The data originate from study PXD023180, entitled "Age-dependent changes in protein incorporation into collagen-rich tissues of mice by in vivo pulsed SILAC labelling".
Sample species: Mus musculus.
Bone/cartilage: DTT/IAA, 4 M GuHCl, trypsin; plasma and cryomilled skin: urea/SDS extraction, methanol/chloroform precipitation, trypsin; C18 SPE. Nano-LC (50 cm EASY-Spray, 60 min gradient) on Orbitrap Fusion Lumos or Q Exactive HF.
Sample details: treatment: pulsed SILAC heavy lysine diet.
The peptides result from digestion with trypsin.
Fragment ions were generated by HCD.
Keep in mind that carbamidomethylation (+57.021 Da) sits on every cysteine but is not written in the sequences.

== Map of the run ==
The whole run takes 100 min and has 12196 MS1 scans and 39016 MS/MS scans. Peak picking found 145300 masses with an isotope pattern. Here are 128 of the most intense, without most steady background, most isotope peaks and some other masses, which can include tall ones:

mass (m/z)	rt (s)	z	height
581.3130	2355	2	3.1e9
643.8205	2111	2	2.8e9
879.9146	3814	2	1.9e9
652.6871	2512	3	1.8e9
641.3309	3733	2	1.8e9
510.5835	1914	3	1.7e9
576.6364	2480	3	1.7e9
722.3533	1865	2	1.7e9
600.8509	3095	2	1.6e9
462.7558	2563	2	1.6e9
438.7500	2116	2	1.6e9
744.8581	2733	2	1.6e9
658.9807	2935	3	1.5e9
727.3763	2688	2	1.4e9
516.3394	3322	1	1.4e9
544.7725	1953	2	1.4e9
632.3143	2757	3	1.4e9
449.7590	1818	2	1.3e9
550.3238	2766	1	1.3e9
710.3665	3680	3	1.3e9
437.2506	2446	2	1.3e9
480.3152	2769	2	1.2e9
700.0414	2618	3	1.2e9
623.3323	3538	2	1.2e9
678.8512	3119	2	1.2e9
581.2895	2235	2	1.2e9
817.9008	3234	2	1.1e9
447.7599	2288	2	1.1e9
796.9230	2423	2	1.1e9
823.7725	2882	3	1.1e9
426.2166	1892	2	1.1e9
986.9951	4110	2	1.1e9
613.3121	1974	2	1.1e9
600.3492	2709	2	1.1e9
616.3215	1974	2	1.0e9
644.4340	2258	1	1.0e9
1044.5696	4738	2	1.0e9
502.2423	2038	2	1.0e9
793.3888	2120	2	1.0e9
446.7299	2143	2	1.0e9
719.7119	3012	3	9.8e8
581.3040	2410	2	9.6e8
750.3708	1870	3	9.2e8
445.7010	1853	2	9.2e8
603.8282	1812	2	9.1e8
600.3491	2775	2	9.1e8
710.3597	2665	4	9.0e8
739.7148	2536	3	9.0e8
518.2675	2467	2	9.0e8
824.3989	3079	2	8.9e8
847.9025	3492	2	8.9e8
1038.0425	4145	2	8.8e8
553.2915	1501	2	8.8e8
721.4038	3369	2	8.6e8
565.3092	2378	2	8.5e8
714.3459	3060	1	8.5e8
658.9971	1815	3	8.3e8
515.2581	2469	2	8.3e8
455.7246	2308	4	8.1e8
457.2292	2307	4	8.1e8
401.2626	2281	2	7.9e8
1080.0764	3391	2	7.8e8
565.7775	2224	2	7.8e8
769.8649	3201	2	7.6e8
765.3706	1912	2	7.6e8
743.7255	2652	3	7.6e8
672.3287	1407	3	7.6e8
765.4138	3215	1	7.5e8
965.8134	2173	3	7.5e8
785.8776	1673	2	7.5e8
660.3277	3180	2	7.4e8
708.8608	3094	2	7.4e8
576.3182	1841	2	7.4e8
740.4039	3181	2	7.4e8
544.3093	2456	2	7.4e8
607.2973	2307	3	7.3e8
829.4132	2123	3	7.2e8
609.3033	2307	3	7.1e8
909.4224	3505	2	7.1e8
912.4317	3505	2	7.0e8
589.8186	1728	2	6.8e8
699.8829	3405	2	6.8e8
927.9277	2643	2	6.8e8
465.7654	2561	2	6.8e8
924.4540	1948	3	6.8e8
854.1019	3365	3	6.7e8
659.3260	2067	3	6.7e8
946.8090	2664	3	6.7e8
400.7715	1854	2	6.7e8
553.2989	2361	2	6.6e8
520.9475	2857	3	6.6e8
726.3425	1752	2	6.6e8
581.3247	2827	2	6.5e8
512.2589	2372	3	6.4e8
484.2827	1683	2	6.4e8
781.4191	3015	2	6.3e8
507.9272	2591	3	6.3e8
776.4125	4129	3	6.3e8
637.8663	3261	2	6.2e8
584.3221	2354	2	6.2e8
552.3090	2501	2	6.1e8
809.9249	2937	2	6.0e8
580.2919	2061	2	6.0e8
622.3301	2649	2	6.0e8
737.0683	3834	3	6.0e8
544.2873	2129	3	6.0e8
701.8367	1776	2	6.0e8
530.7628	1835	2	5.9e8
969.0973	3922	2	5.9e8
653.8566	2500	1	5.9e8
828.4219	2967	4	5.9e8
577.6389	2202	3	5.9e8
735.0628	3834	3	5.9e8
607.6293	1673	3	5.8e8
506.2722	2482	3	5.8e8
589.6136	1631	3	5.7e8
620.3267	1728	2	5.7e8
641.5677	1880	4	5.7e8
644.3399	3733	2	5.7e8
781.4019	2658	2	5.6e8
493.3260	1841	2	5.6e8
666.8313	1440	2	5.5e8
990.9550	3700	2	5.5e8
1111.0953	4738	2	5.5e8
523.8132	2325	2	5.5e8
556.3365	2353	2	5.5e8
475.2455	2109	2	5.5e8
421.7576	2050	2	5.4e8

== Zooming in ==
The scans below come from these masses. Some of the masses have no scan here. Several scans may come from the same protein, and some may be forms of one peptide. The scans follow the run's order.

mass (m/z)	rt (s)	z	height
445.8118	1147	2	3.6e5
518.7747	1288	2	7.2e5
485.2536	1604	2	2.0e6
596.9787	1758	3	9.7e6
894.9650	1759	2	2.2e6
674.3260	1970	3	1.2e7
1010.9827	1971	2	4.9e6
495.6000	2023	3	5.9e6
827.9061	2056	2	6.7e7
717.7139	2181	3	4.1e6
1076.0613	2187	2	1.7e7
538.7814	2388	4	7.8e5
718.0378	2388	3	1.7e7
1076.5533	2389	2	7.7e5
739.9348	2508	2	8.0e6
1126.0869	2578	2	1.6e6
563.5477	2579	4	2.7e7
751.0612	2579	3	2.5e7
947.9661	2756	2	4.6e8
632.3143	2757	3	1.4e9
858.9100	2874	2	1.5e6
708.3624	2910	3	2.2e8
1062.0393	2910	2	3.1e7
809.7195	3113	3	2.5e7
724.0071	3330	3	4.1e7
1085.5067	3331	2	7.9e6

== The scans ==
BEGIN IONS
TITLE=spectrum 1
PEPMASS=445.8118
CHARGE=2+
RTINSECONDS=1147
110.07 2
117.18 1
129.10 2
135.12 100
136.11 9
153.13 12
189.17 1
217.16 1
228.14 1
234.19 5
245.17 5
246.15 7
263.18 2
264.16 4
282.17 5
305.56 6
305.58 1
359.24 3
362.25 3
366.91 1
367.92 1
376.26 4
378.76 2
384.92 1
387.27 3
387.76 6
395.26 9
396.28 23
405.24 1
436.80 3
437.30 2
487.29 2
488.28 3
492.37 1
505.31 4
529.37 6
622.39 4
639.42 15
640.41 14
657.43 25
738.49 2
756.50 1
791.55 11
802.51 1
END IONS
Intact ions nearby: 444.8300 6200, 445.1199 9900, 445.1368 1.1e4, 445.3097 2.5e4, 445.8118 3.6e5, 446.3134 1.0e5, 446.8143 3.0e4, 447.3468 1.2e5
Annotation: 153.13: y(1) +K[Label:13C(6)] | 282.17: y(2) +E | 395.26: y(3) +L | 529.37: y(4) +K[Label:13C(6)] | 657.43: y(5) +Q | 791.55: y(6) +K[Label:13C(6)] | 396.28: y(6) 2+ | 234.19: b(2) +VK[Label:13C(6)] | 362.25: b(3) +Q | 738.49: b(6) +K[Label:13C(6)]LE | 135.12: y(1)-H2O | 136.11: y(1)-NH3 | 264.16: y(2)-H2O | 639.42: y(5)-H2O | 640.41: y(5)-NH3 | 387.27: y(6)-H2O 2+ | 387.76: y(6)-NH3 2+ | 217.16: b(2)-NH3 | 436.80: parent-H2O 2+ | 437.30: parent-NH3 2+ | 263.18: int. K[Label:13C(6)]Q | 376.26: int. QK[Label:13C(6)]L | 505.31: int. QK[Label:13C(6)]LE
Best hit: VK[Label:13C(6)]QK[Label:13C(6)]LEK[Label:13C(6)] (very strong, 99%)

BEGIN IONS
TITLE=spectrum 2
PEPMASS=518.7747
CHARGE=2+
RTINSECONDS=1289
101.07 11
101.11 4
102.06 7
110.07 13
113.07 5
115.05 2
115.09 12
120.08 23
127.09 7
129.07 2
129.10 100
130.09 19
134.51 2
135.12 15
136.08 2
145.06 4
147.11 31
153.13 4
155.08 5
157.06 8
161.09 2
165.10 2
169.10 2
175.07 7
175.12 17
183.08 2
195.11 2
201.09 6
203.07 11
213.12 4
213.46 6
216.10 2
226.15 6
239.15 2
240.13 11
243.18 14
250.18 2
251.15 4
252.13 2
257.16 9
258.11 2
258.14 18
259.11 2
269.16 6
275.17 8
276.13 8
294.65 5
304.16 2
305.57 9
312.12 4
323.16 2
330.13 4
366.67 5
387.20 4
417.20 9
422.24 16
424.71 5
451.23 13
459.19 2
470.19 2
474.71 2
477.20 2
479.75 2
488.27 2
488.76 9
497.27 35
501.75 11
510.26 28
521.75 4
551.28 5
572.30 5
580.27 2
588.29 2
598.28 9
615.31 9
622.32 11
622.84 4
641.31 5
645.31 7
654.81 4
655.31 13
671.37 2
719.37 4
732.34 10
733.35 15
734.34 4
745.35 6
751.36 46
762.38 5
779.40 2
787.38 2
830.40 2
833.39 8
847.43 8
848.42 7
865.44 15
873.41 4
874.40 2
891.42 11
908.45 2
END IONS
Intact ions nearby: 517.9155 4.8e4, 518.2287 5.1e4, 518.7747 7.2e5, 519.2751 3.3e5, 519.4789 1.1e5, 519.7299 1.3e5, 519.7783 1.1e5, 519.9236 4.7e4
Annotation: 147.11: y(1) +K | 275.17: y(2) +Q | 422.24: y(3) +F | 551.28: y(4) +E | 622.32: y(5) +A | 751.36: y(6) +E | 908.45: y(7) +R[Deamidated] | 615.31: b(5) | 762.38: b(6) +F | 129.10: y(1)-H2O | 130.09: y(1)-NH3 | 257.16: y(2)-H2O | 258.14: y(2)-NH3 | 733.35: y(6)-H2O | 734.34: y(6)-NH3 | 891.42: y(7)-NH3 | 269.16: b(2)-NH3 | 598.28: b(5)-NH3 | 745.35: b(6)-NH3 | 873.41: b(7)-NH3 | 101.11: a(1) | 510.26: parent-NH3 2+ | 312.12: int. EAE-H2O | 330.13: int. EAE | 477.20: int. EAEF | 101.07: Imm-Q | 102.06: Imm-E | 120.08: Imm-F
Best hit: KR[Deamidated]EAEFQK (strong, 90%)

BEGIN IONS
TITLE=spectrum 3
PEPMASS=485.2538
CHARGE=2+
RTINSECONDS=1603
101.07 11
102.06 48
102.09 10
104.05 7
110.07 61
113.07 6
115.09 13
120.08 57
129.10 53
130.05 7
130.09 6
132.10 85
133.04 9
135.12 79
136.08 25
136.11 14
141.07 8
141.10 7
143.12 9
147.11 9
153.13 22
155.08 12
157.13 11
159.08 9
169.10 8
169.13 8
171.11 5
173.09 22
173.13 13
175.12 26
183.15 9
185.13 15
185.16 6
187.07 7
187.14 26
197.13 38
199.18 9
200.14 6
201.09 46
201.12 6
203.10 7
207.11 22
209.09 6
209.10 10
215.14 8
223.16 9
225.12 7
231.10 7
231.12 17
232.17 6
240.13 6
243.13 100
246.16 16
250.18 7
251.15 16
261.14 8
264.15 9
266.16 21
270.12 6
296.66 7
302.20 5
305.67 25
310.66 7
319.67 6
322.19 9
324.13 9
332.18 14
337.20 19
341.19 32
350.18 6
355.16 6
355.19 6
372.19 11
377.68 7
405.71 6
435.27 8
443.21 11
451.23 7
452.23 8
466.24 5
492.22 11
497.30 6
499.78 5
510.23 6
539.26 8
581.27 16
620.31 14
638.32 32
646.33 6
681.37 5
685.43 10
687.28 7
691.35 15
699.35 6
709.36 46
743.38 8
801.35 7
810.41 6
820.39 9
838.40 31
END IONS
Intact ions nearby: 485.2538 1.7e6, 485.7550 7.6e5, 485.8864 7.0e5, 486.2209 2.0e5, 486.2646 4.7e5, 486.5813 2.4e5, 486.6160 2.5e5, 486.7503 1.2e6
Annotation: 132.10: y(1) +L | 261.14: y(2) +E | 332.18: y(3) +A | 266.16: b(2) +KH | 337.20: b(3) +A | 452.23: b(4) +D | 539.26: b(5) +S | 638.32: b(6) +V | 319.67: b(6) 2+ | 709.36: b(7) +A | 355.19: b(7) 2+ | 838.40: b(8) +E | 243.13: y(2)-H2O | 620.31: b(6)-H2O | 310.66: b(6)-H2O 2+ | 691.35: b(7)-H2O | 820.39: b(8)-H2O | 681.37: a(7) | 810.41: a(8) | 324.13: int. HAD | 102.06: Imm-E | 110.07: Imm-H
Best hit: KHADSVAEL (very strong, 99%)

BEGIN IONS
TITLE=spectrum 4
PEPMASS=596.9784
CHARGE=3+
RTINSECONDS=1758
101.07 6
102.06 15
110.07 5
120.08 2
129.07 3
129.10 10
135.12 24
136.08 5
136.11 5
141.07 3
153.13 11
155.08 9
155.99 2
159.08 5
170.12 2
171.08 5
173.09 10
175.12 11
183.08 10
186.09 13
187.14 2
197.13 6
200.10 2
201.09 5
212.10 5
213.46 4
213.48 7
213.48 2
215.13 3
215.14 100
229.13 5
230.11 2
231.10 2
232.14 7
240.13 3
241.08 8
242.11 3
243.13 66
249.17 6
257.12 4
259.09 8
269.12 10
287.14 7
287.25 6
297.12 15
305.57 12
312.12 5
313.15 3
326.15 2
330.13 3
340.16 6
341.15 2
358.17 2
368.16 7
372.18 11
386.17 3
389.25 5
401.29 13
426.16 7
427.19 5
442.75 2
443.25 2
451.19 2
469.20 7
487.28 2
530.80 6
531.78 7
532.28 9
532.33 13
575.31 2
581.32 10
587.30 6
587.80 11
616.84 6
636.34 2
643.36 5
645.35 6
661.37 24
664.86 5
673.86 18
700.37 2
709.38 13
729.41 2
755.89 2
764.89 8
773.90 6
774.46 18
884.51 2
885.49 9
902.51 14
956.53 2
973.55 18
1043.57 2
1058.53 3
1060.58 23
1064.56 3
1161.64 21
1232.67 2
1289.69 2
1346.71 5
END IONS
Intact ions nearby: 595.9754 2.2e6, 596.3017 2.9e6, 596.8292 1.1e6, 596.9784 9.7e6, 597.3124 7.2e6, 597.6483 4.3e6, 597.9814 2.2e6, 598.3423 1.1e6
Annotation: 153.13: y(1) +K[Label:13C(6)] | 287.25: y(2) +K[Label:13C(6)] | 401.29: y(3) +N | 532.33: y(4) +M | 661.37: y(5) +E | 774.46: y(6) +I | 902.51: y(7) +Q | 973.55: y(8) +A | 487.28: y(8) 2+ | 1060.58: y(9) +S | 530.80: y(9) 2+ | 1161.64: y(10) +T | 581.32: y(10) 2+ | 1232.67: y(11) +A | 616.84: y(11) 2+ | 1289.69: y(12) +G | 645.35: y(12) 2+ | 1346.71: y(13) +G | 673.86: y(13) 2+ | 709.38: y(14) 2+ +A | 773.90: y(15) 2+ +E | 243.13: b(2) +LE | 372.18: b(3) +E | 135.12: y(1)-H2O | 136.11: y(1)-NH3 | 643.36: y(5)-H2O | 884.51: y(7)-H2O | 885.49: y(7)-NH3 | 442.75: y(7)-H2O 2+ | 443.25: y(7)-NH3 2+ | 956.53: y(8)-NH3 | 1043.57: y(9)-NH3 | 636.34: y(12)-H2O 2+ | 664.86: y(13)-H2O 2+ | 700.37: y(14)-H2O 2+ | 764.89: y(15)-H2O 2+ | 215.14: a(2) | 129.07: int. AG | 141.07: int. SA-H2O | 155.08: int. AT-H2O | 159.08: int. SA | 173.09: int. AT | 183.08: int. EA-H2O | 186.09: int. AGG | 200.10: int. AQ | 201.09: int. EA | 212.10: int. GAT-H2O | 230.11: int. GAT | 231.10: int. EE-CO | 241.08: int. EE-H2O | 249.17: int. NK[Label:13C(6)] | 257.12: int. AGGA | 259.09: int. EE | 269.12: int. SAQ-H2O | 287.14: int. SAQ | 312.12: int. EEA-H2O | 330.13: int. EEA | 101.07: Imm-Q | 102.06: Imm-E
Best hit: LEEAGGATSAQIEMNK[Label:13C(6)]K[Label:13C(6)] (very strong, 99%)

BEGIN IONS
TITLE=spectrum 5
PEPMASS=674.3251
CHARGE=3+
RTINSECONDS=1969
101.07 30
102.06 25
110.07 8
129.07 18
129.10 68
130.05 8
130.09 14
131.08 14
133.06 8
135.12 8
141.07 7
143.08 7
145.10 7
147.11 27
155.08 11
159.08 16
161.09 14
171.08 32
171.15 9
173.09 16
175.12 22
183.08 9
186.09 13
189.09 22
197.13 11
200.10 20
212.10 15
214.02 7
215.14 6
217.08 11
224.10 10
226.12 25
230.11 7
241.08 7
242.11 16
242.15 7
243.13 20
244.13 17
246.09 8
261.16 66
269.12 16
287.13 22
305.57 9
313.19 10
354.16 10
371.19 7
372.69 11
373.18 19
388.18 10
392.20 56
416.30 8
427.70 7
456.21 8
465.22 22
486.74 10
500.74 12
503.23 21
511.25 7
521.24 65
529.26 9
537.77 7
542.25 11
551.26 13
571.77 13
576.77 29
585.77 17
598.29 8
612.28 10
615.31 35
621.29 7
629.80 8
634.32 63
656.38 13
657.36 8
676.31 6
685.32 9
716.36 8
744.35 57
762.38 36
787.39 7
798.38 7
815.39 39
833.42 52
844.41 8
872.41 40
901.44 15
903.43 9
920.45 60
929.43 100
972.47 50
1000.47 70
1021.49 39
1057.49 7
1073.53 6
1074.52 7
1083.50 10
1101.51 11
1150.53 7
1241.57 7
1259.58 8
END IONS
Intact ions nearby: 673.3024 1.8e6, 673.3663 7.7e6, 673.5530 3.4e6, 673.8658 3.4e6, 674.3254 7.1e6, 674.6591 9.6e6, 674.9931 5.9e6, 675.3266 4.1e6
Annotation: 147.11: y(1) +K | 261.16: y(2) +N | 131.08: y(2) 2+ | 392.20: y(3) +M | 521.24: y(4) +E | 634.32: y(5) +I | 762.38: y(6) +Q | 833.42: y(7) +A | 920.45: y(8) +S | 1021.49: y(9) +T | 511.25: y(9) 2+ | 217.08: b(2) +SE | 373.18: b(3) +R | 615.31: b(5) +LE | 744.35: b(6) +E | 815.39: b(7) +A | 872.41: b(8) +G | 929.43: b(9) +G | 465.22: b(9) 2+ | 1000.47: b(10) +A | 500.74: b(10) 2+ | 1101.51: b(11) +T | 551.26: b(11) 2+ | 1259.58: b(13) +SA | 129.10: y(1)-H2O | 130.09: y(1)-NH3 | 244.13: y(2)-NH3 | 503.23: y(4)-H2O | 1074.52: y(10)-H2O | 537.77: y(10)-H2O 2+ | 598.29: b(5)-NH3 | 427.70: b(8)-H2O 2+ | 456.21: b(9)-H2O 2+ | 1083.50: b(11)-H2O | 542.25: b(11)-H2O 2+ | 585.77: b(12)-H2O 2+ | 1241.57: b(13)-H2O | 621.29: b(13)-H2O 2+ | 685.32: b(14)-H2O 2+ | 189.09: a(2) | 716.36: a(6) | 787.39: a(7) | 844.41: a(8) | 901.44: a(9) | 972.47: a(10) | 1073.53: a(11) | 129.07: int. AG | 141.07: int. SA-H2O | 145.10: int. AT-CO | 155.08: int. AT-H2O | 159.08: int. SA | 173.09: int. AT | 186.09: int. AGG | 200.10: int. AQ | 212.10: int. GAT-H2O | 215.14: int. LE-CO | 230.11: int. GAT | 242.15: int. QI | 243.13: int. LE | 246.09: int. MN | 269.12: int. SAQ-H2O | 287.13: int. SAQ | 313.19: int. AQI | 371.19: int. QIE | 388.18: int. TSAQ | 101.07: Imm-Q | 102.06: Imm-E
Best hit: SERLEEAGGATSAQIEMNK (very strong, 99%)

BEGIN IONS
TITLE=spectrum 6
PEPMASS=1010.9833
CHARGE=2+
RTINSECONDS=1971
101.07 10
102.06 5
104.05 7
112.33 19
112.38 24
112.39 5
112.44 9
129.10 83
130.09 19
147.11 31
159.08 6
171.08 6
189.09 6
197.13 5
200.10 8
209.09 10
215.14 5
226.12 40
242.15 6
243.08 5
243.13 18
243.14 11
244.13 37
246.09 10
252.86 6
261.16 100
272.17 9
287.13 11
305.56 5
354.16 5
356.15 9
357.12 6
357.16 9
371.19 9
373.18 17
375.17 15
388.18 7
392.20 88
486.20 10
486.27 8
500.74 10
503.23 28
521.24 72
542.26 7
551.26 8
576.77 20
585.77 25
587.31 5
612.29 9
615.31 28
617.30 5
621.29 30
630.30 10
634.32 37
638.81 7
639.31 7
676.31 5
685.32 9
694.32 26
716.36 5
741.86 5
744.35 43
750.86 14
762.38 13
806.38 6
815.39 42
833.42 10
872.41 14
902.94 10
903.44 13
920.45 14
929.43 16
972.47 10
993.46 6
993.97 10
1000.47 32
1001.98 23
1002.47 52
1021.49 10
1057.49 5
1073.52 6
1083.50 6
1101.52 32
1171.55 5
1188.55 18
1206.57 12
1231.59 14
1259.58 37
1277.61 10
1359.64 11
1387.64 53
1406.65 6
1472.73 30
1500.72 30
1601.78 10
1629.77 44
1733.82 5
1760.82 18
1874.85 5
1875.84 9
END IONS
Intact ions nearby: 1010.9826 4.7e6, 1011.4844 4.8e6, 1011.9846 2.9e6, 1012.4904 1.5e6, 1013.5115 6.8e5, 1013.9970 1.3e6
Same neutral mass as scan 5, in a different charge state and at about the same time. Shared peaks include scan 5's y(2), y(3), y(4), y(5), y(6), y(7), y(8) and y(9).
Annotation: 147.11: y(1) +K | 261.16: y(2) +N | 392.20: y(3) +M | 521.24: y(4) +E | 634.32: y(5) +I | 762.38: y(6) +Q | 833.42: y(7) +A | 920.45: y(8) +S | 1021.49: y(9) +T | 1206.57: y(12) +GGA | 1277.61: y(13) +A | 639.31: y(13) 2+ | 1406.65: y(14) +E | 902.94: y(17) 2+ +RLE | 373.18: b(3) +SER | 486.27: b(4) +L | 615.31: b(5) +E | 744.35: b(6) +E | 815.39: b(7) +A | 872.41: b(8) +G | 929.43: b(9) +G | 1000.47: b(10) +A | 500.74: b(10) 2+ | 1101.52: b(11) +T | 551.26: b(11) 2+ | 1188.55: b(12) +S | 1259.58: b(13) +A | 630.30: b(13) 2+ | 1387.64: b(14) +Q | 694.32: b(14) 2+ | 1500.72: b(15) +I | 750.86: b(15) 2+ | 1629.77: b(16) +E | 1760.82: b(17) +M | 1874.85: b(18) +N | 129.10: y(1)-H2O | 130.09: y(1)-NH3 | 243.14: y(2)-H2O | 244.13: y(2)-NH3 | 375.17: y(3)-NH3 | 503.23: y(4)-H2O | 617.30: y(5)-NH3 | 356.15: b(3)-NH3 | 1083.50: b(11)-H2O | 542.26: b(11)-H2O 2+ | 585.77: b(12)-H2O 2+ | 621.29: b(13)-H2O 2+ | 685.32: b(14)-H2O 2+ | 741.86: b(15)-H2O 2+ | 806.38: b(16)-H2O 2+ | 189.09: a(2) | 587.31: a(5) | 716.36: a(6) | 972.47: a(10) | 1073.52: a(11) | 1231.59: a(13) | 1359.64: a(14) | 1472.73: a(15) | 1601.78: a(16) | 1001.98: parent-H2O 2+ | 1002.47: parent-NH3 2+ | 159.08: int. SA | 200.10: int. AQ | 215.14: int. LE-CO | 242.15: int. QI | 243.13: int. LE | 246.09: int. MN | 287.13: int. SAQ | 371.19: int. QIE | 388.18: int. TSAQ | 101.07: Imm-Q | 102.06: Imm-E | 104.05: Imm-M | 903.44: y(17) 2+ isotope | 1875.84: b(18) isotope
Best hit: SERLEEAGGATSAQIEMNK (very strong, 99%)

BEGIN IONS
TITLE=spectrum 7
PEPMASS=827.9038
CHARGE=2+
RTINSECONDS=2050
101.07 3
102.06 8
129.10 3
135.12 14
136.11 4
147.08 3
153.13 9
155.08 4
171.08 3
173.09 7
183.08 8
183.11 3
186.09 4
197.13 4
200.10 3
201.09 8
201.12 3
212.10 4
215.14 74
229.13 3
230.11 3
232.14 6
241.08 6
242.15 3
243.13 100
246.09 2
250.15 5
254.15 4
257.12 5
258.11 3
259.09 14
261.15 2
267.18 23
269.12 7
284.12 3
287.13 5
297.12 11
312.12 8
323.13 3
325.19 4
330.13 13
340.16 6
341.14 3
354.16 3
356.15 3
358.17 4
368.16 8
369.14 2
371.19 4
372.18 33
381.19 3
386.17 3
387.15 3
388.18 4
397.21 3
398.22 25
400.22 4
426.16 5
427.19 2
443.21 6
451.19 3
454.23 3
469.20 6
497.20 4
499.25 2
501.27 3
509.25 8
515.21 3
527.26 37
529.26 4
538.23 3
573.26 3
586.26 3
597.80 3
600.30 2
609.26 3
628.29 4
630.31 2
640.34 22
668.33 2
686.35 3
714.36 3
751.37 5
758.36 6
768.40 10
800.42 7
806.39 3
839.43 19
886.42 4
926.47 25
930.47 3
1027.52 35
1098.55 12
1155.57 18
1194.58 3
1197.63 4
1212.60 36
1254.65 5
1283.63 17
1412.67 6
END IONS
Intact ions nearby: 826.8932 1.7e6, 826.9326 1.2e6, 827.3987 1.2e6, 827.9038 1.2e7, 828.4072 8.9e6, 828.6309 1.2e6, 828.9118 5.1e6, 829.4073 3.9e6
Against scan 4, this peptide measures about 134.12 Da lighter. Shared peaks include scan 4's b(2), b(3) and y(1). Shifted by that mass: that scan's y(3) to 267.18 (y(2) here), y(4) to 398.22 (y(3) here), y(5) to 527.26 (y(4) here), y(6) to 640.34 (y(5) here), y(7) to 768.40 (y(6) here).
Annotation: 153.13: y(1) +K[Label:13C(6)] | 267.18: y(2) +N | 398.22: y(3) +M | 527.26: y(4) +E | 640.34: y(5) +I | 768.40: y(6) +Q | 839.43: y(7) +A | 926.47: y(8) +S | 1027.52: y(9) +T | 1098.55: y(10) +A | 1155.57: y(11) +G | 1212.60: y(12) +G | 1283.63: y(13) +A | 1412.67: y(14) +E | 243.13: b(2) +LE | 372.18: b(3) +E | 443.21: b(4) +A | 628.29: b(7) +GGA | 135.12: y(1)-H2O | 136.11: y(1)-NH3 | 250.15: y(2)-NH3 | 381.19: y(3)-NH3 | 509.25: y(4)-H2O | 751.37: y(6)-NH3 | 1194.58: y(12)-H2O | 597.80: y(12)-H2O 2+ | 354.16: b(3)-H2O | 215.14: a(2) | 600.30: a(7) | 155.08: int. AT-H2O | 173.09: int. AT | 183.08: int. EA-H2O | 186.09: int. AGG | 200.10: int. AQ | 201.09: int. EA | 212.10: int. GAT-H2O | 230.11: int. GAT | 241.08: int. EE-H2O | 242.15: int. QI | 246.09: int. MN | 257.12: int. AGGA | 258.11: int. EAG | 259.09: int. EE | 269.12: int. SAQ-H2O | 287.13: int. SAQ | 312.12: int. EEA-H2O | 330.13: int. EEA | 371.19: int. QIE | 387.15: int. EEAG | 388.18: int. TSAQ | 400.22: int. SAQI | 101.07: Imm-Q | 102.06: Imm-E
Best hit: LEEAGGATSAQIEMNK[Label:13C(6)] (very strong, 99%)

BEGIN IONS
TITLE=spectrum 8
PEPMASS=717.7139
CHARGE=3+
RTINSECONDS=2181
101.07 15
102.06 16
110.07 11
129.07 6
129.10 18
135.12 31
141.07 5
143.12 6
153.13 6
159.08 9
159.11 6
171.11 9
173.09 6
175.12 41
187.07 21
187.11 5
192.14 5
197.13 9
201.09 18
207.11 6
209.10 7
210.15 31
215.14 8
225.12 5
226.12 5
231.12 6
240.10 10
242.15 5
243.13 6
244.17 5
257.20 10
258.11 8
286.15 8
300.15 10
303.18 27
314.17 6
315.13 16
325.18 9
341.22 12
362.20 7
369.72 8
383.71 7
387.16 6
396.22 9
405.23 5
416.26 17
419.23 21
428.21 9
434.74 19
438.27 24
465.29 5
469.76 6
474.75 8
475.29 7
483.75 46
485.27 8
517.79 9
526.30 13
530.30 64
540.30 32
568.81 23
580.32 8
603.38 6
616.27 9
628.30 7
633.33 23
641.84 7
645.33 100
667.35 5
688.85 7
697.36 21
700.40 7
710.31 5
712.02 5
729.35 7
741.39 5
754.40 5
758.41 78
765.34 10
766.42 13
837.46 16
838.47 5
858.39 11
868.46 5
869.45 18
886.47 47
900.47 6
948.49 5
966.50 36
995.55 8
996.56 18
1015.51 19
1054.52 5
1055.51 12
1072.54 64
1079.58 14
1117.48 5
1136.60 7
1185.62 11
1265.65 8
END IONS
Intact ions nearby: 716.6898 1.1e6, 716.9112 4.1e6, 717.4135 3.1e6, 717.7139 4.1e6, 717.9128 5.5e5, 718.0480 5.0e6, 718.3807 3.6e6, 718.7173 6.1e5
Annotation: 175.12: y(1) +R | 303.18: y(2) +Q | 416.26: y(3) +L | 530.30: y(4) +N | 645.33: y(5) +D | 758.41: y(6) +I | 886.47: y(7) +Q | 1015.51: y(8) +E | 1072.54: y(9) +G | 1185.62: y(10) +L | 257.20: b(2) +KK | 129.10: b(2) 2+ | 465.29: b(4) +HA | 580.32: b(5) +D | 667.35: b(6) +S | 766.42: b(7) +V | 383.71: b(7) 2+ | 837.46: b(8) +A | 419.23: b(8) 2+ | 966.50: b(9) +E | 483.75: b(9) 2+ | 1079.58: b(10) +L | 540.30: b(10) 2+ | 1136.60: b(11) +G | 568.81: b(11) 2+ | 1265.65: b(12) +E | 633.33: b(12) 2+ | 697.36: b(13) 2+ +Q | 286.15: y(2)-NH3 | 628.30: y(5)-NH3 | 741.39: y(6)-NH3 | 868.46: y(7)-H2O | 869.45: y(7)-NH3 | 434.74: y(7)-H2O 2+ | 1054.52: y(9)-H2O | 1055.51: y(9)-NH3 | 948.49: b(9)-H2O | 474.75: b(9)-H2O 2+ | 688.85: b(13)-NH3 2+ | 143.12: int. VA-CO | 159.08: int. AD-CO | 159.11: int. SV-CO | 171.11: int. VA | 173.09: int. AE-CO | 187.07: int. AD | 187.11: int. SV | 201.09: int. AE | 209.10: int. HA | 215.14: int. EL-CO | 225.12: int. EL-H2O | 240.10: int. EQ-H2O | 242.15: int. QI | 243.13: int. EL | 258.11: int. EQ | 300.15: int. VAE | 314.17: int. AEL | 315.13: int. GEQ | 428.21: int. LGEQ | 101.07: Imm-Q | 102.06: Imm-E | 110.07: Imm-H
Best hit: KKHADSVAELGEQIDNLQR (strong, 90%)

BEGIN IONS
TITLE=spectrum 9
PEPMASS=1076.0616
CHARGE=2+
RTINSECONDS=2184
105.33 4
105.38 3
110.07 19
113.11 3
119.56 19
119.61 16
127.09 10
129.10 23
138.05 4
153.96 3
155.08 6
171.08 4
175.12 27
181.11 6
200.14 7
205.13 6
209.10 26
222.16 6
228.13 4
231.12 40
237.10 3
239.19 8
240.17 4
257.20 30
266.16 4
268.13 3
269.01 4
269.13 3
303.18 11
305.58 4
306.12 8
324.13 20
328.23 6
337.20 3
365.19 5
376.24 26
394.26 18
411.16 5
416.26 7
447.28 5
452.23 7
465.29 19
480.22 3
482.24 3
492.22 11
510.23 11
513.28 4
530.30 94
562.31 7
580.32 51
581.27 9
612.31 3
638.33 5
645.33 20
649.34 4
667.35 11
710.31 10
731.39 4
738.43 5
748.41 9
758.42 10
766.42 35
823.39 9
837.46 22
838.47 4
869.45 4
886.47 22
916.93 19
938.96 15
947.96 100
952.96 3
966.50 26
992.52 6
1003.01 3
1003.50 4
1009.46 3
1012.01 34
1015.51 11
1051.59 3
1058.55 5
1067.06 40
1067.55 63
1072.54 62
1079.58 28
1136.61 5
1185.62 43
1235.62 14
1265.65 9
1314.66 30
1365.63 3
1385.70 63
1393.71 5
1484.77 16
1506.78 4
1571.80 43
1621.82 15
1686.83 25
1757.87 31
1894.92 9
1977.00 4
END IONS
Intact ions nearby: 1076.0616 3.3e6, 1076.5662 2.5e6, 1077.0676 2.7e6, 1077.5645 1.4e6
The same neutral mass as scan 8, in a different charge state and at about the same time. Shared peaks include scan 8's y(3), y(4), y(5), y(6), y(7), y(8), y(9) and y(10).
Annotation: 175.12: y(1) +R | 303.18: y(2) +Q | 416.26: y(3) +L | 530.30: y(4) +N | 645.33: y(5) +D | 758.42: y(6) +I | 886.47: y(7) +Q | 1015.51: y(8) +E | 1072.54: y(9) +G | 1185.62: y(10) +L | 1314.66: y(11) +E | 1385.70: y(12) +A | 1484.77: y(13) +V | 1571.80: y(14) +S | 1686.83: y(15) +D | 1757.87: y(16) +A | 1894.92: y(17) +H | 947.96: y(17) 2+ | 1012.01: y(18) 2+ +K | 257.20: b(2) +KK | 394.26: b(3) +H | 465.29: b(4) +A | 580.32: b(5) +D | 667.35: b(6) +S | 766.42: b(7) +V | 837.46: b(8) +A | 966.50: b(9) +E | 1079.58: b(10) +L | 1136.61: b(11) +G | 1265.65: b(12) +E | 1393.71: b(13) +Q | 1506.78: b(14) +I | 1621.82: b(15) +D | 1977.00: b(18) +NLQ | 513.28: y(4)-NH3 | 869.45: y(7)-NH3 | 938.96: y(17)-H2O 2+ | 1003.01: y(18)-H2O 2+ | 1003.50: y(18)-NH3 2+ | 239.19: b(2)-H2O | 240.17: b(2)-NH3 | 376.24: b(3)-H2O | 447.28: b(4)-H2O | 562.31: b(5)-H2O | 649.34: b(6)-H2O | 748.41: b(7)-H2O | 738.43: a(7) | 1051.59: a(10) | 1067.06: parent-H2O 2+ | 1067.55: parent-NH3 2+ | 181.11: int. HA-CO | 200.14: int. NL-CO | 209.10: int. HA | 228.13: int. NL | 266.16: int. KH | 324.13: int. HAD | 337.20: int. KHA | 411.16: int. HADS | 452.23: int. KHAD | 110.07: Imm-H
Best hit: KKHADSVAELGEQIDNLQR (very strong, 99%)

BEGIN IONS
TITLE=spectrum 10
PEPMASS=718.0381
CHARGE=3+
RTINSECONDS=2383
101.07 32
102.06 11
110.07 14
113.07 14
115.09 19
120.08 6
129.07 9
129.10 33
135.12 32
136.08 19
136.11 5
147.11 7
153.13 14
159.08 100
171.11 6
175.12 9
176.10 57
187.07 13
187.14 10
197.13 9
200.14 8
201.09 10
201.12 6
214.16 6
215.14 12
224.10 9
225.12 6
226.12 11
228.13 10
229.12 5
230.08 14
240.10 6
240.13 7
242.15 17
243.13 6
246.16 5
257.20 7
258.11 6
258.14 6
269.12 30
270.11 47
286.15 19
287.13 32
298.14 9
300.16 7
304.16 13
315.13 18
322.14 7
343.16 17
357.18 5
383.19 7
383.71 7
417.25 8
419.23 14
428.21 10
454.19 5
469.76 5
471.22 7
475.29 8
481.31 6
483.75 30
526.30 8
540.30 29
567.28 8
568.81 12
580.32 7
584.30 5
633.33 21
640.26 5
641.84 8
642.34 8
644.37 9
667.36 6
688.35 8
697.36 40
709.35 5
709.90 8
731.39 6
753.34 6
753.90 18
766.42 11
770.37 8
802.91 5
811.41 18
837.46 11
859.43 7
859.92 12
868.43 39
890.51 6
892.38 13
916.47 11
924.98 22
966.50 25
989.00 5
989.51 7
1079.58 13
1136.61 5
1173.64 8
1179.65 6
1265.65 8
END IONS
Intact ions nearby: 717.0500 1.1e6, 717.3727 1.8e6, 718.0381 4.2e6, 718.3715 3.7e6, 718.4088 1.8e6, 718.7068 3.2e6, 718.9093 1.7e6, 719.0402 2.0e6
Relative to scan 8, this peptide measures about 0.97 Da heavier. Recurring here: scan 8's b(9) 2+, b(10), b(10) 2+, b(11), b(11) 2+, b(12), b(12) 2+ and b(13) 2+.
Annotation: 176.10: y(1) +R[Deamidated] | 304.16: y(2) +Q | 417.25: y(3) +L | 257.20: b(2) +KK | 129.10: b(2) 2+ | 580.32: b(5) +HAD | 667.36: b(6) +S | 766.42: b(7) +V | 383.71: b(7) 2+ | 837.46: b(8) +A | 419.23: b(8) 2+ | 966.50: b(9) +E | 483.75: b(9) 2+ | 1079.58: b(10) +L | 540.30: b(10) 2+ | 1136.61: b(11) +G | 568.81: b(11) 2+ | 1265.65: b(12) +E | 633.33: b(12) 2+ | 697.36: b(13) 2+ +Q | 753.90: b(14) 2+ +I | 811.41: b(15) 2+ +D | 868.43: b(16) 2+ +N | 924.98: b(17) 2+ +L | 989.00: b(18) 2+ +Q | 159.08: y(1)-NH3 | 286.15: y(2)-H2O | 287.13: y(2)-NH3 | 688.35: b(13)-H2O 2+ | 859.43: b(16)-H2O 2+ | 859.92: b(16)-NH3 2+ | 916.47: b(17)-NH3 2+ | 171.11: int. VA | 187.07: int. AD | 200.14: int. NL-CO | 201.09: int. AE | 201.12: int. ID-CO | 214.16: int. QI-CO | 215.14: int. EL-CO | 225.12: int. EL-H2O | 228.13: int. NL | 229.12: int. ID | 230.08: int. DN | 240.10: int. EQ-H2O | 240.13: int. SVA-H2O | 242.15: int. QI | 243.13: int. EL | 258.11: int. EQ | 258.14: int. SVA | 300.16: int. VAE | 315.13: int. GEQ | 343.16: int. IDN | 357.18: int. QID | 428.21: int. LGEQ | 471.22: int. QIDN | 101.07: Imm-Q | 102.06: Imm-E | 110.07: Imm-H | 989.51: b(18) 2+ isotope
Best hit: KKHADSVAELGEQIDNLQR[Deamidated] (strong, 90%)

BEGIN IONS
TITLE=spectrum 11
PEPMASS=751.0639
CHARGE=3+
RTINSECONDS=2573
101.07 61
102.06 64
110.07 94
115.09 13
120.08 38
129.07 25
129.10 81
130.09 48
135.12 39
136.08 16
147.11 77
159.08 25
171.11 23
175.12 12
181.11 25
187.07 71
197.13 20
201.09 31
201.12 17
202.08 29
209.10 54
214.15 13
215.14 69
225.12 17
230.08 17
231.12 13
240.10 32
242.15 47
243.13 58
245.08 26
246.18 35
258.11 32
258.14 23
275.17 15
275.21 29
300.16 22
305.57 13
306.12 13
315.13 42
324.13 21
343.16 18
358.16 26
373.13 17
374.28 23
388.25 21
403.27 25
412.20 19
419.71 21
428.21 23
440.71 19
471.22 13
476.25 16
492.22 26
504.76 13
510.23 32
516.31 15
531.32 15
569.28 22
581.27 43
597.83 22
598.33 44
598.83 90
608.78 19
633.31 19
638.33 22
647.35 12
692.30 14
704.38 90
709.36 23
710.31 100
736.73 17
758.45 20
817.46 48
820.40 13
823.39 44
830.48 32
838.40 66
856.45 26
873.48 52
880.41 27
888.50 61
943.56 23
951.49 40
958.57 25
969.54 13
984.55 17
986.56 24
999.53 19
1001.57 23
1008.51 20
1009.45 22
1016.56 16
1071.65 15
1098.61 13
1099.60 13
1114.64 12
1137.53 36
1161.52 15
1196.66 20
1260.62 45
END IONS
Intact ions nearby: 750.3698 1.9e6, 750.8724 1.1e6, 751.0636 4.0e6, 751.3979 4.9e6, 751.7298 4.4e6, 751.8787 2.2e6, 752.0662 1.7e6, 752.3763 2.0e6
Relative to scan 3, this peptide measures about 1281.68 Da heavier. The peaks in common include that scan's b(6), b(7) and b(8).
Annotation: 147.11: y(1) +K | 246.18: y(2) +V | 403.27: y(3) +R[Deamidated] | 531.32: y(4) +Q | 758.45: y(6) +NL | 873.48: y(7) +D | 986.56: y(8) +I | 638.33: b(6) | 709.36: b(7) +A | 838.40: b(8) +E | 419.71: b(8) 2+ | 951.49: b(9) +L | 476.25: b(9) 2+ | 1008.51: b(10) +G | 504.76: b(10) 2+ | 569.28: b(11) 2+ +E | 633.31: b(12) 2+ +Q | 129.10: y(1)-H2O | 130.09: y(1)-NH3 | 856.45: y(7)-NH3 | 969.54: y(8)-NH3 | 820.40: b(8)-H2O | 258.14: int. SVA | 300.16: int. VAE | 315.13: int. GEQ | 324.13: int. HAD | 343.16: int. IDN | 428.21: int. LGEQ | 471.22: int. QIDN | 101.07: Imm-Q | 102.06: Imm-E | 110.07: Imm-H
Best hit: KHADSVAELGEQIDNLQR[Deamidated]VK (strong, 90%)

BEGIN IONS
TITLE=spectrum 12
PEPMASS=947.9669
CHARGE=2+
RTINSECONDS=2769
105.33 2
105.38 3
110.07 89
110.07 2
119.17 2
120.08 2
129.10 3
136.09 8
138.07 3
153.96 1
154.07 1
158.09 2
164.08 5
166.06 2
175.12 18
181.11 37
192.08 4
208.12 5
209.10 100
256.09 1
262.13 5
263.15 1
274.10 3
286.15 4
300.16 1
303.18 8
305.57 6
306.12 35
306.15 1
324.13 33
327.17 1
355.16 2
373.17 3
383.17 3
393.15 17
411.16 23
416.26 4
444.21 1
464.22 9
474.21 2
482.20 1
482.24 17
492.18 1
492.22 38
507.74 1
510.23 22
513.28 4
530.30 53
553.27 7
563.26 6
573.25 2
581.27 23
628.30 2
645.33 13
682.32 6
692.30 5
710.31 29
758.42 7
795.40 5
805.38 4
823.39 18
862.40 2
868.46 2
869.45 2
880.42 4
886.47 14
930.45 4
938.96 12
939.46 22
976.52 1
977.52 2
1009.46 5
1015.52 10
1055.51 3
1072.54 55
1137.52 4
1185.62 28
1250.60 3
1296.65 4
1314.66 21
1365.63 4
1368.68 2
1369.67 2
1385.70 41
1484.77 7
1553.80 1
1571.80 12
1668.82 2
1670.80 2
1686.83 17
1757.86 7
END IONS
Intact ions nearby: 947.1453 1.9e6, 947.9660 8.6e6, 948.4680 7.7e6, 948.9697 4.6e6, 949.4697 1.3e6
Compared with scan 9, this peptide measures about 256.19 Da lighter. Recurring here: scan 9's y(9), y(10), y(11), y(12), y(13), y(14), y(15) and y(16). Moved by the same mass: that scan's b(4) to 209.10 (b(2) here), b(5) to 324.13 (b(3) here), b(6) to 411.16 (b(4) here), b(7) to 510.23 (b(5) here), b(8) to 581.27 (b(6) here).
Annotation: 175.12: y(1) +R | 303.18: y(2) +Q | 416.26: y(3) +L | 530.30: y(4) +N | 645.33: y(5) +D | 758.42: y(6) +I | 886.47: y(7) +Q | 1015.52: y(8) +E | 1072.54: y(9) +G | 1185.62: y(10) +L | 1314.66: y(11) +E | 1385.70: y(12) +A | 1484.77: y(13) +V | 1571.80: y(14) +S | 1686.83: y(15) +D | 1757.86: y(16) +A | 209.10: b(2) +HA | 324.13: b(3) +D | 411.16: b(4) +S | 510.23: b(5) +V | 581.27: b(6) +A | 710.31: b(7) +E | 823.39: b(8) +L | 880.42: b(9) +G | 1009.46: b(10) +E | 1137.52: b(11) +Q | 1250.60: b(12) +I | 1365.63: b(13) +D | 158.09: y(1)-NH3 | 286.15: y(2)-NH3 | 513.28: y(4)-NH3 | 628.30: y(5)-NH3 | 868.46: y(7)-H2O | 869.45: y(7)-NH3 | 1055.51: y(9)-NH3 | 1296.65: y(11)-H2O | 1368.68: y(12)-NH3 | 1553.80: y(14)-H2O | 1668.82: y(15)-H2O | 306.12: b(3)-H2O | 393.15: b(4)-H2O | 492.22: b(5)-H2O | 563.26: b(6)-H2O | 692.30: b(7)-H2O | 805.38: b(8)-H2O | 862.40: b(9)-H2O | 181.11: a(2) | 383.17: a(4) | 482.24: a(5) | 553.27: a(6) | 682.32: a(7) | 795.40: a(8) | 938.96: parent-H2O 2+ | 939.46: parent-NH3 2+ | 256.09: int. ADS-H2O | 274.10: int. ADS | 300.16: int. VAE | 373.17: int. ADSV | 110.07: Imm-H
Best hit: HADSVAELGEQIDNLQR (very strong, 99%)

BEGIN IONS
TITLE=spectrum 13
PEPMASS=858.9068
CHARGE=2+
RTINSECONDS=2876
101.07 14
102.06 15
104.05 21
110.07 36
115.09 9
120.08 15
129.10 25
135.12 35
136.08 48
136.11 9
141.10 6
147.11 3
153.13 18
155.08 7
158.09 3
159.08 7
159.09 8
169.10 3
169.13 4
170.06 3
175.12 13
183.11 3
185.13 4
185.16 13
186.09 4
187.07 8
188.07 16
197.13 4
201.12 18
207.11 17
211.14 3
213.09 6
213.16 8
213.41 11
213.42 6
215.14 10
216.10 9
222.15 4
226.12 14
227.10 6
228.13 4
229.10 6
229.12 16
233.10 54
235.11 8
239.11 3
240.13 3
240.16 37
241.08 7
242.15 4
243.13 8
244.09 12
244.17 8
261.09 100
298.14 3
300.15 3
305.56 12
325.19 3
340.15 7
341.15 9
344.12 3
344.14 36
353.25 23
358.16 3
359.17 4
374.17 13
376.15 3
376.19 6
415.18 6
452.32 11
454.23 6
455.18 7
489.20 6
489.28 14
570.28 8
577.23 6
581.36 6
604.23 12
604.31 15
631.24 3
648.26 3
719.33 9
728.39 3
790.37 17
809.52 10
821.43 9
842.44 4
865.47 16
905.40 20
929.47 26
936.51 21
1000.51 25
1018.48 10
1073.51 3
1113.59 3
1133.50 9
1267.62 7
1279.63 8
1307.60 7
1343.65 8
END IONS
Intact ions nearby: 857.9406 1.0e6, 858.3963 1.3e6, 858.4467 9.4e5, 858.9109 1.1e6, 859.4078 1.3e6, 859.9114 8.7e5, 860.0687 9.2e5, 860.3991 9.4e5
Annotation: 153.13: y(1) +K[Label:13C(6)] | 240.16: y(2) +S | 353.25: y(3) +I | 452.32: y(4) +V | 581.36: y(5) +E | 728.39: y(6) +M[Oxidation] | 842.44: y(7) +N | 929.47: y(8) +S | 1000.51: y(9) +A | 1113.59: y(10) +L | 1343.65: y(12) +DD | 261.09: b(2) +ME | 374.17: b(3) +I | 489.20: b(4) +D | 604.23: b(5) +D | 135.12: y(1)-H2O | 136.11: y(1)-NH3 | 222.15: y(2)-H2O | 865.47: y(8)-CH4SO | 936.51: y(9)-CH4SO | 233.10: a(2) | 300.15: int. DLA | 340.15: int. EID-H2O | 344.14: int. IDD | 358.16: int. EID | 376.15: int. M[Oxidation]EV | 415.18: int. DDLA | 102.06: Imm-E | 104.05: Imm-M
Best hit: MEIDDLASNM[Oxidation]EVISK[Label:13C(6)] (very strong, 99%)

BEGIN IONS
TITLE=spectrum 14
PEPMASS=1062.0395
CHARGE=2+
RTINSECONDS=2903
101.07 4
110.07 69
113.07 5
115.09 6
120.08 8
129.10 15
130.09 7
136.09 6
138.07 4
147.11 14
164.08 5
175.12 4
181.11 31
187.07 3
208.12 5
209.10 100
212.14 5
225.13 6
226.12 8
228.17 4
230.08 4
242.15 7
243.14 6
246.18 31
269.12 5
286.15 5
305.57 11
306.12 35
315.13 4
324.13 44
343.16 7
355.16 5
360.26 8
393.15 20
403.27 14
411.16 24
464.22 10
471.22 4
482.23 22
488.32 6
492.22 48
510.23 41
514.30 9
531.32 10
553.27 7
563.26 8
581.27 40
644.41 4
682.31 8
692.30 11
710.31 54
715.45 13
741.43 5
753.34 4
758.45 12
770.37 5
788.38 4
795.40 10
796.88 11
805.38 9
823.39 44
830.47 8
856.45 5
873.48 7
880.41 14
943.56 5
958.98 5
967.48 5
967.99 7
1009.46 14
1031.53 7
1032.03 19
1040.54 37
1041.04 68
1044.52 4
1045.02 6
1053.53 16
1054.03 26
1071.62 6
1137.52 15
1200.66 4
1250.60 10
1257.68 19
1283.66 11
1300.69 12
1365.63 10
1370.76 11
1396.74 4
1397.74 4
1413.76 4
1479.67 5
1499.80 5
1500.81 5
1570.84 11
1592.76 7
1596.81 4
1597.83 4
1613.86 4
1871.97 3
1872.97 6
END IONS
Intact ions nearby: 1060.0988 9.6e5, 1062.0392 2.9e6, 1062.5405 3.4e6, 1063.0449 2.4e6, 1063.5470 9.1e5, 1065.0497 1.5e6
Relative to scan 11, this peptide measures about 128.11 Da lighter. Recurring here: that scan's y(1), y(2), y(3), y(4), y(6) and y(7). Shifted by that mass: scan 11's b(6) to 510.23 (b(5) here), b(7) to 581.27 (b(6) here), b(8) to 710.31 (b(7) here), b(9) to 823.39 (b(8) here), b(10) to 880.41 (b(9) here).
Annotation: 147.11: y(1) +K | 246.18: y(2) +V | 403.27: y(3) +R[Deamidated] | 531.32: y(4) +Q | 644.41: y(5) +L | 758.45: y(6) +N | 873.48: y(7) +D | 1300.69: y(11) | 1413.76: y(12) +L | 1613.86: y(14) +AE | 209.10: b(2) +HA | 324.13: b(3) +D | 411.16: b(4) +S | 510.23: b(5) +V | 581.27: b(6) +A | 710.31: b(7) +E | 823.39: b(8) +L | 880.41: b(9) +G | 1009.46: b(10) +E | 1137.52: b(11) +Q | 1250.60: b(12) +I | 1365.63: b(13) +D | 1479.67: b(14) +N | 1592.76: b(15) +L | 796.88: b(15) 2+ | 129.10: y(1)-H2O | 130.09: y(1)-NH3 | 228.17: y(2)-H2O | 514.30: y(4)-NH3 | 856.45: y(7)-NH3 | 1283.66: y(11)-NH3 | 1396.74: y(12)-NH3 | 1596.81: y(14)-NH3 | 306.12: b(3)-H2O | 393.15: b(4)-H2O | 492.22: b(5)-H2O | 563.26: b(6)-H2O | 692.30: b(7)-H2O | 805.38: b(8)-H2O | 181.11: a(2) | 482.23: a(5) | 553.27: a(6) | 682.31: a(7) | 795.40: a(8) | 1053.53: parent-NH3 2+ | 187.07: int. AD | 230.08: int. DN | 242.15: int. QI | 286.15: int. QR[Deamidated] | 315.13: int. GEQ | 343.16: int. IDN | 471.22: int. QIDN | 101.07: Imm-Q | 110.07: Imm-H | 1054.03: parent-NH3 2+ isotope | 1397.74: y(12)-NH3 isotope
Best hit: HADSVAELGEQIDNLQR[Deamidated]VK (strong, 90%)

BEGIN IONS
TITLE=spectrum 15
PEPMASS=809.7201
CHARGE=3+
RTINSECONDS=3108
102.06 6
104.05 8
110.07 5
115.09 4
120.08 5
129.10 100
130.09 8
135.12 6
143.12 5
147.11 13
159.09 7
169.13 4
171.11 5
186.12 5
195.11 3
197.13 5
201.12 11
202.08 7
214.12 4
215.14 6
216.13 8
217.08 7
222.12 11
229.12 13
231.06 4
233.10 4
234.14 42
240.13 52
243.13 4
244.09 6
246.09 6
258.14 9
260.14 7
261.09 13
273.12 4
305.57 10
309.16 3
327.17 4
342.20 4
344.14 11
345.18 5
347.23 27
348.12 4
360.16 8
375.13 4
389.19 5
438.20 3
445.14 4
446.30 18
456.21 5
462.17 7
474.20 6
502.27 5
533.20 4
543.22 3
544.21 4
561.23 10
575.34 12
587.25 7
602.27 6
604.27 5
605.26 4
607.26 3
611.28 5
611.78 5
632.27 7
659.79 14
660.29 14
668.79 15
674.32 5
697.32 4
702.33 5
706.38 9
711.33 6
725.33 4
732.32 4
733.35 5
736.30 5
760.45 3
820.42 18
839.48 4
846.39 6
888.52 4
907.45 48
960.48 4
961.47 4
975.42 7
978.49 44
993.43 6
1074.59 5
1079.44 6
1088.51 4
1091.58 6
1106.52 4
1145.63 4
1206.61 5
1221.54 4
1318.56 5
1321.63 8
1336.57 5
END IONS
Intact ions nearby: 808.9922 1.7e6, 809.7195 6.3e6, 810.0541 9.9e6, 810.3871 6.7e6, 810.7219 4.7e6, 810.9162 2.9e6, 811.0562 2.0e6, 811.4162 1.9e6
Annotation: 147.11: y(1) +K | 234.14: y(2) +S | 347.23: y(3) +I | 446.30: y(4) +V | 575.34: y(5) +E | 706.38: y(6) +M | 820.42: y(7) +N | 907.45: y(8) +S | 978.49: y(9) +A | 1091.58: y(10) +L | 1206.61: y(11) +D | 1321.63: y(12) +D | 258.14: b(2) +EK | 345.18: b(3) +S | 605.26: b(5) +EM | 733.35: b(6) +K | 993.43: b(8) +ME | 1106.52: b(9) +I | 1221.54: b(10) +D | 611.28: b(10) 2+ | 1336.57: b(11) +D | 668.79: b(11) 2+ | 725.33: b(12) 2+ +L | 129.10: y(1)-H2O | 130.09: y(1)-NH3 | 216.13: y(2)-H2O | 215.14: y(4)-NH3 2+ | 960.48: y(9)-H2O | 961.47: y(9)-NH3 | 240.13: b(2)-H2O | 327.17: b(3)-H2O | 456.21: b(4)-H2O | 587.25: b(5)-H2O | 846.39: b(7)-H2O | 1088.51: b(9)-H2O | 602.27: b(10)-H2O 2+ | 1318.56: b(11)-H2O | 659.79: b(11)-H2O 2+ | 102.06: a(1) | 201.12: int. IS | 202.08: int. SN | 217.08: int. SE | 229.12: int. ID | 231.06: int. DD | 233.10: int. EM-CO | 243.13: int. EI | 246.09: int. NM | 260.14: int. MK | 261.09: int. EM | 273.12: int. ASN | 342.20: int. EVI | 344.14: int. IDD | 348.12: int. SEM | 360.16: int. MEV | 375.13: int. NME | 389.19: int. EMK | 462.17: int. SNME | 474.20: int. NMEV | 502.27: int. KMEI | 104.05: Imm-M | 611.78: b(10) 2+ isotope | 660.29: b(11)-H2O 2+ isotope
Best hit: EKSEMKMEIDDLASNMEVISK (very strong, 99%)

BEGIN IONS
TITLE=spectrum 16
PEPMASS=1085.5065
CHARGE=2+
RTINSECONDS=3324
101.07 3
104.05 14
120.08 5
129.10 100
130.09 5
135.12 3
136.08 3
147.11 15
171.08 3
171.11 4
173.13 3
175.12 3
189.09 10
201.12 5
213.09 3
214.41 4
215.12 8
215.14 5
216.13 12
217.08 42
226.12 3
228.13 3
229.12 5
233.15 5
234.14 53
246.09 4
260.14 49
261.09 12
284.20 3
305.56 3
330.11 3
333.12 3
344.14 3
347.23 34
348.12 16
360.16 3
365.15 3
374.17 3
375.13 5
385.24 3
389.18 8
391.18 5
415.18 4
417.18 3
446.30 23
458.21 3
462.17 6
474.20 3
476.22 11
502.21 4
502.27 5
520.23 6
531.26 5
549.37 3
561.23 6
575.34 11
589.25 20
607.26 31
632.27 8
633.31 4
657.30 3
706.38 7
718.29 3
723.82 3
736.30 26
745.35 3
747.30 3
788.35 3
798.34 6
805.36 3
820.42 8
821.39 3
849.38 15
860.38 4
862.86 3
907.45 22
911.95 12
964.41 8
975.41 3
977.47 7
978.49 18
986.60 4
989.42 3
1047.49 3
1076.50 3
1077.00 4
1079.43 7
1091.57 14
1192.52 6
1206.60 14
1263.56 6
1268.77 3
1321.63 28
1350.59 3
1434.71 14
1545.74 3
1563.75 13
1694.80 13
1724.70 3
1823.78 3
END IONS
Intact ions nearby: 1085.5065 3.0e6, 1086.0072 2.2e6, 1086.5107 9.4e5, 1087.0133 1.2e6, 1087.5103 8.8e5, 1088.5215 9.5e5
Relative to scan 15, the neutral mass is about 257.14 Da lighter. Shared peaks include scan 15's y(5), y(6), y(7), y(8), y(9), y(10), y(11) and y(12). Shifted by that mass: that scan's b(5) to 348.12 (b(3) here), b(6) to 476.22 (b(4) here), b(8) to 736.30 (b(6) here), b(9) to 849.38 (b(7) here), b(10) to 964.41 (b(8) here).
Annotation: 147.11: y(1) +K | 234.14: y(2) +S | 347.23: y(3) +I | 446.30: y(4) +V | 575.34: y(5) +E | 706.38: y(6) +M | 820.42: y(7) +N | 907.45: y(8) +S | 978.49: y(9) +A | 1091.57: y(10) +L | 1206.60: y(11) +D | 1321.63: y(12) +D | 1434.71: y(13) +I | 1563.75: y(14) +E | 1694.80: y(15) +M | 911.95: y(16) 2+ +K | 977.47: y(17) 2+ +M | 217.08: b(2) +SE | 348.12: b(3) +M | 476.22: b(4) +K | 607.26: b(5) +M | 736.30: b(6) +E | 849.38: b(7) +I | 964.41: b(8) +D | 1079.43: b(9) +D | 1192.52: b(10) +L | 1263.56: b(11) +A | 1350.59: b(12) +S | 798.34: b(14) 2+ +NM | 1724.70: b(15) +E | 862.86: b(15) 2+ | 1823.78: b(16) +V | 129.10: y(1)-H2O | 130.09: y(1)-NH3 | 216.13: y(2)-H2O | 1545.74: y(14)-H2O | 330.11: b(3)-H2O | 458.21: b(4)-H2O | 589.25: b(5)-H2O | 718.29: b(6)-H2O | 723.82: b(13)-H2O 2+ | 189.09: a(2) | 821.39: a(7) | 1076.50: parent-H2O 2+ | 1077.00: parent-NH3 2+ | 173.13: int. IS-CO | 201.12: int. IS | 229.12: int. ID | 246.09: int. NM | 260.14: int. MK | 261.09: int. EM | 333.12: int. SNM | 344.14: int. IDD | 360.16: int. MEV | 374.17: int. MEI | 375.13: int. NME | 389.18: int. EMK | 391.18: int. MKM | 415.18: int. DDLA | 462.17: int. SNME | 474.20: int. NMEV | 502.27: int. KMEI | 520.23: int. EMKM | 104.05: Imm-M
Best hit: SEMKMEIDDLASNMEVISK (very strong, 99%)

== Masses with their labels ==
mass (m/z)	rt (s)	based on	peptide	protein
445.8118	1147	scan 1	VK[Label:13C(6)]QK[Label:13C(6)]LEK[Label:13C(6)]	Myh1 (or a close relative)
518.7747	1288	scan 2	KR[Deamidated]EAEFQK	Myh1 (or a close relative)
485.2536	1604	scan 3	KHADSVAEL	Myh1 (or a close relative)
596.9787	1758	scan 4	LEEAGGATSAQIEMNK[Label:13C(6)]K[Label:13C(6)]	Myh1 (or a close relative)
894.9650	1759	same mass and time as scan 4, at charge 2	LEEAGGATSAQIEMNK[Label:13C(6)]K[Label:13C(6)]	Myh1 (or a close relative)
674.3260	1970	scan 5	SERLEEAGGATSAQIEMNK	Myh1 (or a close relative)
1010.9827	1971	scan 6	SERLEEAGGATSAQIEMNK	Myh1 (or a close relative)
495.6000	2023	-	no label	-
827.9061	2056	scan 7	LEEAGGATSAQIEMNK[Label:13C(6)]	Myh1 (or a close relative)
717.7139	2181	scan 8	KKHADSVAELGEQIDNLQR	Myh1 (or a close relative)
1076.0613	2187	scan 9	KKHADSVAELGEQIDNLQR	Myh1 (or a close relative)
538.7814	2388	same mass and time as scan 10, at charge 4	KKHADSVAELGEQIDNLQR[Deamidated]	Myh1 (or a close relative)
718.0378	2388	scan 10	KKHADSVAELGEQIDNLQR[Deamidated]	Myh1 (or a close relative)
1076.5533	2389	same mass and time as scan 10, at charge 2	KKHADSVAELGEQIDNLQR[Deamidated]	Myh1 (or a close relative)
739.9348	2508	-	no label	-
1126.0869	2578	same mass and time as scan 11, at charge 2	KHADSVAELGEQIDNLQR[Deamidated]VK	Myh1 (or a close relative)
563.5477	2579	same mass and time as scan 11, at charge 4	KHADSVAELGEQIDNLQR[Deamidated]VK	Myh1 (or a close relative)
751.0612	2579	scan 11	KHADSVAELGEQIDNLQR[Deamidated]VK	Myh1 (or a close relative)
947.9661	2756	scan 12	HADSVAELGEQIDNLQR	Myh1 (or a close relative)
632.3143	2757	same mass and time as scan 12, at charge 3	HADSVAELGEQIDNLQR	Myh1 (or a close relative)
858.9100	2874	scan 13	MEIDDLASNM[Oxidation]EVISK[Label:13C(6)]	Myh1
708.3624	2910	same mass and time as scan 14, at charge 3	HADSVAELGEQIDNLQR[Deamidated]VK	Myh1 (or a close relative)
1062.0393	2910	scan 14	HADSVAELGEQIDNLQR[Deamidated]VK	Myh1 (or a close relative)
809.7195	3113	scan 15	EKSEMKMEIDDLASNMEVISK	Myh1
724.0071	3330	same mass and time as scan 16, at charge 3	SEMKMEIDDLASNMEVISK	Myh1
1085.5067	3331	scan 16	SEMKMEIDDLASNMEVISK	Myh1

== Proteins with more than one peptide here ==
- Scans 1, 2, 3, 4, 5, 6, 7, 8, 9, 10, 11, 12, 13, 14, 15 and 16: 13 peptides of Myosin-1 (Myh1, Q5SX40). These scans cover residues 1154-1180 and 1201-1247 of its 1942 residues. 10 of the peptides could also come from a close relative.